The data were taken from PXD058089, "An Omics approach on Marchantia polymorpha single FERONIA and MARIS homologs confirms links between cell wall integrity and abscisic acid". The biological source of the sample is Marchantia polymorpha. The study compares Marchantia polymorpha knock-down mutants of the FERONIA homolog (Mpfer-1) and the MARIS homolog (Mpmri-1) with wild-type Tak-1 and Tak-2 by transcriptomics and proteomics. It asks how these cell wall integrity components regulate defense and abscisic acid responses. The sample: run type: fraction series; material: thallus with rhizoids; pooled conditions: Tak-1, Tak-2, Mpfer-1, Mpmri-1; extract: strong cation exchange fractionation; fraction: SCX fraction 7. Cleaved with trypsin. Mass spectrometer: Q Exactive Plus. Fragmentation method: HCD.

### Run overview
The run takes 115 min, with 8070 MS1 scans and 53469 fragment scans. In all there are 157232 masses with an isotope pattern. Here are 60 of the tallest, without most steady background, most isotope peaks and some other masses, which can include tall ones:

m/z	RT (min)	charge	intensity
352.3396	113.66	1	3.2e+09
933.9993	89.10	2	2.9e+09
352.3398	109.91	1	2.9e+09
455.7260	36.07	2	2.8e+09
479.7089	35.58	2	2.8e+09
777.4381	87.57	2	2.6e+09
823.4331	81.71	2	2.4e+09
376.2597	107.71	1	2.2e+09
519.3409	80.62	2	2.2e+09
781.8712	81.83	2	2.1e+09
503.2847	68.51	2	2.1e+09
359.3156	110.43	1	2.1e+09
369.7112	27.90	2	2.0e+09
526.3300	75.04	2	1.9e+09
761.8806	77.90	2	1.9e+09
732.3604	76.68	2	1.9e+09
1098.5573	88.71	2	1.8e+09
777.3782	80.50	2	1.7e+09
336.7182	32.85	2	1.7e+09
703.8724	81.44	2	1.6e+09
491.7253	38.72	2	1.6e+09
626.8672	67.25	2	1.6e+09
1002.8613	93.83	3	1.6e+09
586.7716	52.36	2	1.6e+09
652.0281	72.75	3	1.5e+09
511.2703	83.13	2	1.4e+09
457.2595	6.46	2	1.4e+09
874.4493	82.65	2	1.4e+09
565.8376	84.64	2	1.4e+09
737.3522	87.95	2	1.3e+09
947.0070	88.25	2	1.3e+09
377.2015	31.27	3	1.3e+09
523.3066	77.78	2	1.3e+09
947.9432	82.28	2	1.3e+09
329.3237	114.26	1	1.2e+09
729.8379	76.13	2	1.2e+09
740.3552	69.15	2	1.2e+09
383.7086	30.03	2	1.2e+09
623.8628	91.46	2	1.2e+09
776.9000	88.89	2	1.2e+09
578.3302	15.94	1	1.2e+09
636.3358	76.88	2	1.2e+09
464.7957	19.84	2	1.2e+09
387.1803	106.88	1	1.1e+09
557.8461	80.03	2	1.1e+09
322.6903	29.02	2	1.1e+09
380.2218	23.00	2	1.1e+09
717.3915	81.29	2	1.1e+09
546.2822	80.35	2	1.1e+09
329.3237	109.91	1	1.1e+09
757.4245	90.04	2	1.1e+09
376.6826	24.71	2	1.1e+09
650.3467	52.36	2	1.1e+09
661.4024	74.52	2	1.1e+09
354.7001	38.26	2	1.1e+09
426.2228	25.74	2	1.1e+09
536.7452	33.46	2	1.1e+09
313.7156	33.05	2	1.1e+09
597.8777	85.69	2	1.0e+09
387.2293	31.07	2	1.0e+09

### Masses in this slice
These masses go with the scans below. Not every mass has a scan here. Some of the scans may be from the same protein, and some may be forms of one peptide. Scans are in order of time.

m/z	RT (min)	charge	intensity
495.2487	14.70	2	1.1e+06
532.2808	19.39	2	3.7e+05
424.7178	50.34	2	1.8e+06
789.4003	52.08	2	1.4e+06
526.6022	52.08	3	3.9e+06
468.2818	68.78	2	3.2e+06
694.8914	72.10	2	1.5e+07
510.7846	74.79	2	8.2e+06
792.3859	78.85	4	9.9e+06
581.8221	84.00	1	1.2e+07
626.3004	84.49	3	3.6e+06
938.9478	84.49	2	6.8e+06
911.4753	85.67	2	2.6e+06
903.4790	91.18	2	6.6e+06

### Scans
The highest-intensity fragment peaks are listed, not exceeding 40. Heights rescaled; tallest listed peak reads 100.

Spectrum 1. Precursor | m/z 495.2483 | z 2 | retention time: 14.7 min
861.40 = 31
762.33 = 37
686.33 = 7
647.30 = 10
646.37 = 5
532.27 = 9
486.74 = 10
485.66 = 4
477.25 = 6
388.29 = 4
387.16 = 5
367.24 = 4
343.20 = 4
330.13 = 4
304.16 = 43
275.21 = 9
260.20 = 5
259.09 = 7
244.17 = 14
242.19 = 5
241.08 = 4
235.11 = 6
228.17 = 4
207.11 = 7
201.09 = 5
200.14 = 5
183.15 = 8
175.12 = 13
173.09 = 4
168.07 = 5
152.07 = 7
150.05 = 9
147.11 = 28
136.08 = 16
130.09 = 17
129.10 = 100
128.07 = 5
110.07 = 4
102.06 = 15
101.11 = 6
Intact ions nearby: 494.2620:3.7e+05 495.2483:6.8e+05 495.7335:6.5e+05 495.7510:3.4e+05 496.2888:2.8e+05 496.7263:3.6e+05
Fragment assignments:
mz,ion
175.12,y1
304.16,y2
532.27,y4
647.30,y5
762.33,y6
861.40,y7
228.17,b2
343.20,b3
686.33,b6
101.11,a1
486.74,parent-NH3++
330.13,int VDD
102.06,imm E
Suggested sequence: KVDDLDER
Estimated confidence: high
From: a variant or close relative of C-terminal of Roc (COR) domain-containing protein (Mp_4g13180, A0AAF6B9F7)

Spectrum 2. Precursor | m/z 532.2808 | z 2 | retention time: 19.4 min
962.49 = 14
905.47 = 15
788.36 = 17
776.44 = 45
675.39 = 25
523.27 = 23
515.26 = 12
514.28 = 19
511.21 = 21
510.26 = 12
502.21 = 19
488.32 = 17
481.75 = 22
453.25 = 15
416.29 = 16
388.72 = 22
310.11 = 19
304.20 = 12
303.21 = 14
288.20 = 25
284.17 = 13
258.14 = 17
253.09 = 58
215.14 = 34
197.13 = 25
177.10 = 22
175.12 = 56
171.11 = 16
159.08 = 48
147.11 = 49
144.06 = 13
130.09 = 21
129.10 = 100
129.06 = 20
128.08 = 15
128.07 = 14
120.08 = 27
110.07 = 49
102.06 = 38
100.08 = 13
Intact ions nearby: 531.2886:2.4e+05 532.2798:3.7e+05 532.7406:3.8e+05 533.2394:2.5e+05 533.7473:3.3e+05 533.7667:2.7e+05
Fragment assignments:
mz,ion
175.12,y1
303.21,y2
416.29,y3
675.39,y5
776.44,y6
388.72,y6++
905.47,y7
453.25,y7++
962.49,y8
481.75,y8++
159.08,b2
523.27,parent-H2O++
102.06,imm E
Suggested sequence: TGETC[+57.0215]VLKR
Estimated confidence: high
From: C-terminal of Roc (COR) domain-containing protein (Mp_4g13180, A0AAF6B9F7)

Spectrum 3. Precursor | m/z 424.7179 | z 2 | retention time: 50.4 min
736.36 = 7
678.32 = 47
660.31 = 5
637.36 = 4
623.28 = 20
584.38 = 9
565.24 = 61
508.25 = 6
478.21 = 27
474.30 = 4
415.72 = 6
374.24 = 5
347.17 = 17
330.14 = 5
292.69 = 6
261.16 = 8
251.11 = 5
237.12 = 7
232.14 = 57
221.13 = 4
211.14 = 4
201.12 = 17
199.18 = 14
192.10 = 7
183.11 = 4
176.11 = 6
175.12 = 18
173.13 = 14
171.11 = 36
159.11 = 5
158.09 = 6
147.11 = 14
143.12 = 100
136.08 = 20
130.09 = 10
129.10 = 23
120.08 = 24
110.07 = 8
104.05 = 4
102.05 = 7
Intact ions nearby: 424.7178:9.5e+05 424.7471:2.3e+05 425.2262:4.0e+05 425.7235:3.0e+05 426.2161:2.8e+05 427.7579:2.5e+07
Fragment assignments:
mz,ion
175.12,y1
232.14,y2
347.17,y3
478.21,y4
565.24,y5
678.32,y6
171.11,b2
158.09,y1-NH3
330.14,y3-NH3
660.31,y6-H2O
143.12,a2
173.13,int LS-CO
183.11,int LS-H2O
201.12,int LS
104.05,imm M
Suggested sequence: GILSMN[+0.9840]GR
Estimated confidence: high
From: C-terminal of Roc (COR) domain-containing protein (Mp_4g13180, A0AAF6B9F7)

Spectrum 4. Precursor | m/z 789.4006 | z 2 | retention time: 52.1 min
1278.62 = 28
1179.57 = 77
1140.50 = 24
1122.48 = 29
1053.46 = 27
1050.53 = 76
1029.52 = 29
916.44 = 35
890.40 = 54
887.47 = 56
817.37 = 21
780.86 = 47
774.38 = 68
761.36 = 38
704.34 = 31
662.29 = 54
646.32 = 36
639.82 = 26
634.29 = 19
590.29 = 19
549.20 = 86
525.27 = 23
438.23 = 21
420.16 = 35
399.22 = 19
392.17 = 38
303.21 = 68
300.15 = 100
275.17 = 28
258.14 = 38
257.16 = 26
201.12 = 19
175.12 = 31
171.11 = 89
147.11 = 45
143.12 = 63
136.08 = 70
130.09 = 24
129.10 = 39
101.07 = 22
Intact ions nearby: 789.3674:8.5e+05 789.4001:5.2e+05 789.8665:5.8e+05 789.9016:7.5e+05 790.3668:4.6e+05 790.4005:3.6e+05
Fragment assignments:
mz,ion
175.12,y1
303.21,y2
646.32,y5
774.38,y6
887.47,y7
1050.53,y8
1179.57,y9
590.29,y9++
639.82,y10++
704.34,y11++
171.11,b2
300.15,b3
399.22,b4
143.12,a2
101.07,imm Q
136.08,imm Y
Suggested sequence: GIEVEYLQNNDKR
Estimated confidence: high
From: C-terminal of Roc (COR) domain-containing protein (Mp_4g13180, A0AAF6B9F7)

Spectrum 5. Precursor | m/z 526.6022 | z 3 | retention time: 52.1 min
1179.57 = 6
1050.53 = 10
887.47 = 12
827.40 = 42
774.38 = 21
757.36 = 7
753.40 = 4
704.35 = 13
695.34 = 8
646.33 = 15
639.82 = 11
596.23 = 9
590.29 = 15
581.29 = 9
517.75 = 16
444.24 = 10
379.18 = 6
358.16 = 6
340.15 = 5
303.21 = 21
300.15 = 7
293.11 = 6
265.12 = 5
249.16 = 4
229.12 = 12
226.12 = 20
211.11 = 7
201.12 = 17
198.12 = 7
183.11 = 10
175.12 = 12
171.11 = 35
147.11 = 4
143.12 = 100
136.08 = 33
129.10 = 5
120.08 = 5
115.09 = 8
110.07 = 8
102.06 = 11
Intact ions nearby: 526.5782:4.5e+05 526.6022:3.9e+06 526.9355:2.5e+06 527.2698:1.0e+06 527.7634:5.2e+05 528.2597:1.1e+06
Same neutral mass as scan 4, in a different charge state and at about the same time. Recurring here: scan 4's y5, y6, y7, y8, y9, y9++, y10++ and y11++.
Fragment assignments:
mz,ion
175.12,y1
303.21,y2
646.33,y5
774.38,y6
887.47,y7
444.24,y7++
1050.53,y8
1179.57,y9
590.29,y9++
639.82,y10++
704.35,y11++
171.11,b2
300.15,b3
757.36,y6-NH3
379.18,y6-NH3++
581.29,y9-H2O++
695.34,y11-H2O++
143.12,a2
201.12,int EV-CO
211.11,int EV-H2O
229.12,int EV
265.12,int EY-CO
293.11,int EY
340.15,int EVE-H2O
358.16,int EVE
102.06,imm E
136.08,imm Y
Suggested sequence: GIEVEYLQNNDKR
Estimated confidence: high
From: C-terminal of Roc (COR) domain-containing protein (Mp_4g13180, A0AAF6B9F7)

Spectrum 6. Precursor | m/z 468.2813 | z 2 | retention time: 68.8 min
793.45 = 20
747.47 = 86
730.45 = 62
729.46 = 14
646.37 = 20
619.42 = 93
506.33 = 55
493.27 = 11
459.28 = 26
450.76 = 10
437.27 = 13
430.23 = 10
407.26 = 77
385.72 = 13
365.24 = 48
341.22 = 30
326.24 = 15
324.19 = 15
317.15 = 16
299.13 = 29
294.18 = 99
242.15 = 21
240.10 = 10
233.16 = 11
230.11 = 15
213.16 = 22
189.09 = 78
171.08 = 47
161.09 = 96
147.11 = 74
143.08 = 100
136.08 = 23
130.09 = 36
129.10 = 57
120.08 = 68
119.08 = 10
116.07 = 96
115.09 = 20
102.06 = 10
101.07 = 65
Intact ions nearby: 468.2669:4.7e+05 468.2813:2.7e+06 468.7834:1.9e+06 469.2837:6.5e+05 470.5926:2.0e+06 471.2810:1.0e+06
Fragment assignments:
mz,ion
147.11,y1
294.18,y2
407.26,y3
506.33,y4
619.42,y5
747.47,y6
189.09,b2
317.15,b3
430.23,b4
129.10,y1-H2O
130.09,y1-NH3
730.45,y6-NH3
171.08,b2-H2O
299.13,b3-H2O
161.09,a2
459.28,parent-H2O++
213.16,int LV
230.11,int TQ
242.15,int QL
326.24,int LVL
341.22,int QLV
101.07,imm Q
120.08,imm F
Suggested sequence: STQLVLFK
Estimated confidence: high
From: a variant or close relative of C-terminal of Roc (COR) domain-containing protein (Mp_4g13180, A0AAF6B9F7)

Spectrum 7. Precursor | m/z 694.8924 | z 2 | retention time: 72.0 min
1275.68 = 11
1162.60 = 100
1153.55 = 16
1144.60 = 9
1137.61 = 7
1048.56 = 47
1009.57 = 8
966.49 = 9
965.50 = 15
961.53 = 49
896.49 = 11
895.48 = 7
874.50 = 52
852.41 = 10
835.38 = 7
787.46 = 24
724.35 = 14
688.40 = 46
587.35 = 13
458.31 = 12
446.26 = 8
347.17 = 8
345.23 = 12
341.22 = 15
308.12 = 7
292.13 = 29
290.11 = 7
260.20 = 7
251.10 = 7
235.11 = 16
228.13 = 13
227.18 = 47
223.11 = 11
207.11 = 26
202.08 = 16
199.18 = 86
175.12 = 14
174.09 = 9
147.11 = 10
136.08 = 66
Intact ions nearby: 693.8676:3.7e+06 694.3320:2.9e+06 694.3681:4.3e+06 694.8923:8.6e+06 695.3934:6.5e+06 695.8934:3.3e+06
Fragment assignments:
mz,ion
175.12,y1
345.23,y3
458.31,y4
587.35,y5
688.40,y6
787.46,y7
874.50,y8
961.53,y9
1048.56,y10
1162.60,y11
1275.68,y12
227.18,b2
341.22,b3
1144.60,y11-H2O
199.18,a2
174.09,int NS-CO
202.08,int NS
228.13,int LN
Suggested sequence: ILNSSSVTELAVR
Estimated confidence: high
From: a variant or close relative of C-terminal of Roc (COR) domain-containing protein (Mp_4g13180, A0AAF6B9F7)
Probably co-isolated: YAGMLQYDGELK, 2+, precursor 694.33. Ions: y1 147.11, b2 235.11, y2 260.20, b3 292.13, y4 446.26, y6 724.35, y7 852.41

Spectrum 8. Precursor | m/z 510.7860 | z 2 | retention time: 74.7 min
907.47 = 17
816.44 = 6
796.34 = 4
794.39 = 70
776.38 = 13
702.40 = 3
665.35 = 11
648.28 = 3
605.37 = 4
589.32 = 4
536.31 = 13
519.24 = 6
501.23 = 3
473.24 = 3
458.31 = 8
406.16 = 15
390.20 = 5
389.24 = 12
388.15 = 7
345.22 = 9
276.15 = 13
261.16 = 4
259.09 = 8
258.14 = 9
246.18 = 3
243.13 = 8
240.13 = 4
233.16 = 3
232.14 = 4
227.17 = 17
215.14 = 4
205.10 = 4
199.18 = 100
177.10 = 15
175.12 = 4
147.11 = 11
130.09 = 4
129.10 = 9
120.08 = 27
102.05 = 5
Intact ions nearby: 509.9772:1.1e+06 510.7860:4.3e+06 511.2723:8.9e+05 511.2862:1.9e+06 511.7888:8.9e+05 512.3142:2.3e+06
Fragment assignments:
mz,ion
147.11,y1
276.15,y2
389.24,y3
536.31,y4
665.35,y5
794.39,y6
907.47,y7
227.17,b2
129.10,y1-H2O
130.09,y1-NH3
258.14,y2-H2O
776.38,y6-H2O
199.18,a2
215.14,int IE-CO
233.16,int FL-CO
243.13,int IE
259.09,int EE
261.16,int FL
388.15,int EEF-H2O
390.20,int EFL
406.16,int EEF
519.24,int IEEF
102.05,imm E
120.08,imm F
Suggested sequence: LIEEFLEK
Estimated confidence: high
From: a variant or close relative of C-terminal of Roc (COR) domain-containing protein (Mp_4g13180, A0AAF6B9F7)

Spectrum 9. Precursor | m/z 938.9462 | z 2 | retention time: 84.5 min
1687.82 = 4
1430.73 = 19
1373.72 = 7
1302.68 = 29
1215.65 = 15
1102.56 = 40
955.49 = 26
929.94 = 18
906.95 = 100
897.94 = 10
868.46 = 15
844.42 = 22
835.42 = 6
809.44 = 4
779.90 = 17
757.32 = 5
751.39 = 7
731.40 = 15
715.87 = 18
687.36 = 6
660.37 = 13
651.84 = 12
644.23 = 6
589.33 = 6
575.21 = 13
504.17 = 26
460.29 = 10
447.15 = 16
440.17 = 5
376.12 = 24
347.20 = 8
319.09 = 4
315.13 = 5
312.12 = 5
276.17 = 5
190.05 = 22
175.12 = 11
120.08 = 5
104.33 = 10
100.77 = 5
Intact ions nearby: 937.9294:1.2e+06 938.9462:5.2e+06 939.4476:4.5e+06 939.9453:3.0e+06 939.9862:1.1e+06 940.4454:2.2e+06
Fragment assignments:
mz,ion
175.12,y1
276.17,y2
347.20,y3
460.29,y4
589.33,y5
660.37,y6
731.40,y7
868.46,y8
955.49,y9
1102.56,y10
1215.65,y11
1302.68,y12
651.84,y12++
1373.72,y13
687.36,y13++
1430.73,y14
715.87,y14++
751.39,y15++
779.90,y16++
844.42,y17++
190.05,b1
319.09,b2
376.12,b3
447.15,b4
504.17,b5
575.21,b6
835.42,y17-H2O++
312.12,b3-CH4SO
440.17,b5-CH4SO
644.23,b7-H2O
757.32,b8-H2O
906.95,parent-CH4SO++
929.94,parent-H2O++
315.13,int EGAG
120.08,imm F
Suggested sequence: [+42.0106]-M[+15.9949]EGAGASIFSHAAELATR
Estimated confidence: high
From: C-terminal of Roc (COR) domain-containing protein (Mp_4g13180, A0AAF6B9F7)

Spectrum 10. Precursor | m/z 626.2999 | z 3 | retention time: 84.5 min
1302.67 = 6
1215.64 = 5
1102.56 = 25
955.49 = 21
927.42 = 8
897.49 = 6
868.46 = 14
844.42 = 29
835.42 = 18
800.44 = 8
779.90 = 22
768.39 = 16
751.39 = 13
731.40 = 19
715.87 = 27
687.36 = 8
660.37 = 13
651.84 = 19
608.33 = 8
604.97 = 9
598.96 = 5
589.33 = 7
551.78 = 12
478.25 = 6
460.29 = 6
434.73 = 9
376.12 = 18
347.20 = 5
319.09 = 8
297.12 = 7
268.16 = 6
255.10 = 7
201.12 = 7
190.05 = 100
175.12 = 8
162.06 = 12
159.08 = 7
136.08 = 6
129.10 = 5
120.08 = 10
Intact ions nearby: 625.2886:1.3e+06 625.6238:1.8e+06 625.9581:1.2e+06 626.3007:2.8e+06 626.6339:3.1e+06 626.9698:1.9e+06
Same neutral mass as scan 9, in a different charge state and at about the same time. Shared peaks include scan 9's y11, y12, y12++, y13++, y14++, y15++, y16++ and y17++.
Fragment assignments:
mz,ion
175.12,y1
347.20,y3
460.29,y4
589.33,y5
660.37,y6
731.40,y7
868.46,y8
434.73,y8++
955.49,y9
478.25,y9++
1102.56,y10
551.78,y10++
1215.64,y11
608.33,y11++
1302.67,y12
651.84,y12++
687.36,y13++
715.87,y14++
751.39,y15++
779.90,y16++
844.42,y17++
190.05,b1
319.09,b2
376.12,b3
835.42,y17-H2O++
255.10,b2-CH4SO
162.06,a1
604.97,parent-CH4SO+++
159.08,int AS
201.12,int SI
120.08,imm F
Suggested sequence: [+42.0106]-M[+15.9949]EGAGASIFSHAAELATR
Estimated confidence: high
From: C-terminal of Roc (COR) domain-containing protein (Mp_4g13180, A0AAF6B9F7)

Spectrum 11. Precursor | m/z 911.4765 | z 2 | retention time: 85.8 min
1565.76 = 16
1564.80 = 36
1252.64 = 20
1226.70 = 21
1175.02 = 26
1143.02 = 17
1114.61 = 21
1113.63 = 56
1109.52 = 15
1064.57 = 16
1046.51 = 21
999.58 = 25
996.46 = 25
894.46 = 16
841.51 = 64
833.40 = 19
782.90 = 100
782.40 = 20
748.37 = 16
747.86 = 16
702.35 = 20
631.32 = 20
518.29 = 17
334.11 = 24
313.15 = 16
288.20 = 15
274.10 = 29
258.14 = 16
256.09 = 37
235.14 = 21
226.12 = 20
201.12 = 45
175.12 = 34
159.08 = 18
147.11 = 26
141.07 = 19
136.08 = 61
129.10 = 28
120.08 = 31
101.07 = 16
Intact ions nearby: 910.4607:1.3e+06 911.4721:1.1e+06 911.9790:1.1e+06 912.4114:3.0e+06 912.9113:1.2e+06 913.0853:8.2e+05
Fragment assignments:
mz,ion
175.12,y1
288.20,y2
518.29,y4
841.51,y7
999.58,y9
1113.63,y10
1226.70,y11
235.14,a2
334.11,int ADM[+15.9949]
136.08,imm Y
Suggested sequence: YVADM[+15.9949]INSAPLLETLR
Estimated confidence: fairly high
From: C-terminal of Roc (COR) domain-containing protein (Mp_4g13180, A0AAF6B9F7)

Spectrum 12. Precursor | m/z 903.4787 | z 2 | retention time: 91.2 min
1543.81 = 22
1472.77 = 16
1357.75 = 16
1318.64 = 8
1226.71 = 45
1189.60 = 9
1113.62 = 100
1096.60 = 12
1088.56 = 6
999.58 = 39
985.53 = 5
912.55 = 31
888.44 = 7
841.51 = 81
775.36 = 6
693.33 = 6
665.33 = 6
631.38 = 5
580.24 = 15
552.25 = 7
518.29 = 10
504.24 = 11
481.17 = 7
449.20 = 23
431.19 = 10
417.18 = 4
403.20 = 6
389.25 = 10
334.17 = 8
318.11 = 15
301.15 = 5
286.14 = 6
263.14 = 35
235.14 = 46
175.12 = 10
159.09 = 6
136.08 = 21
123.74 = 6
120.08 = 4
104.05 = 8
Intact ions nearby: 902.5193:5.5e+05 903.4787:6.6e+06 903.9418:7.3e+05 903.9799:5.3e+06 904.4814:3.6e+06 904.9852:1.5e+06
Against scan 11, the neutral mass is about 16.00 Da lighter. Shared peaks include scan 11's y1, y4, y7, y9, y10 and y11.
Fragment assignments:
mz,ion
175.12,y1
389.25,y3
518.29,y4
631.38,y5
841.51,y7
912.55,y8
999.58,y9
1113.62,y10
1226.71,y11
1357.75,y12
1472.77,y13
1543.81,y14
263.14,b2
334.17,b3
449.20,b4
580.24,b5
693.33,b6
1096.60,y10-NH3
431.19,b4-H2O
235.14,a2
552.25,a5
665.33,a6
286.14,int VAD
318.11,int ADM
417.18,int VADM
104.05,imm M
136.08,imm Y
Suggested sequence: YVADMINSAPLLETLR
Estimated confidence: high
From: C-terminal of Roc (COR) domain-containing protein (Mp_4g13180, A0AAF6B9F7)
Probably co-isolated: GMLWETSLLDADEGIR, 2+, precursor 903.44. Ions: y7 775.36, y8 888.44, y10 1088.56, y11 1189.60, y12 1318.64

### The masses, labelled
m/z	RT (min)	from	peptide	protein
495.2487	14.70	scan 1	KVDDLDER	a variant or close relative of C-terminal of Roc (COR) domain-containing protein (A0AAF6B9F7)
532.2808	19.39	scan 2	TGETC[+57.0215]VLKR	C-terminal of Roc (COR) domain-containing protein (A0AAF6B9F7)
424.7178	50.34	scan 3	GILSMN[+0.9840]GR	C-terminal of Roc (COR) domain-containing protein (A0AAF6B9F7)
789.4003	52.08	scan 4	GIEVEYLQNNDKR	C-terminal of Roc (COR) domain-containing protein (A0AAF6B9F7)
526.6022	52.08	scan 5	GIEVEYLQNNDKR	C-terminal of Roc (COR) domain-containing protein (A0AAF6B9F7)
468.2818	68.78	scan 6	STQLVLFK	a variant or close relative of C-terminal of Roc (COR) domain-containing protein (A0AAF6B9F7)
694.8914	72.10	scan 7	ILNSSSVTELAVR	a variant or close relative of C-terminal of Roc (COR) domain-containing protein (A0AAF6B9F7)
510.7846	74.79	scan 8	LIEEFLEK	a variant or close relative of C-terminal of Roc (COR) domain-containing protein (A0AAF6B9F7)
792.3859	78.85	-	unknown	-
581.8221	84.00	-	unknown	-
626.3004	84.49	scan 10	[+42.0106]-M[+15.9949]EGAGASIFSHAAELATR	C-terminal of Roc (COR) domain-containing protein (A0AAF6B9F7)
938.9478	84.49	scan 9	[+42.0106]-M[+15.9949]EGAGASIFSHAAELATR	C-terminal of Roc (COR) domain-containing protein (A0AAF6B9F7)
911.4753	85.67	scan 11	YVADM[+15.9949]INSAPLLETLR	C-terminal of Roc (COR) domain-containing protein (A0AAF6B9F7)
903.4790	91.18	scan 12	YVADMINSAPLLETLR	C-terminal of Roc (COR) domain-containing protein (A0AAF6B9F7)

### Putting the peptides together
- Scans 1, 2, 3, 4, 5, 6, 7, 8, 9, 10, 11 and 12: 9 peptides of C-terminal of Roc (COR) domain-containing protein (Mp_4g13180, A0AAF6B9F7) or of its close relatives.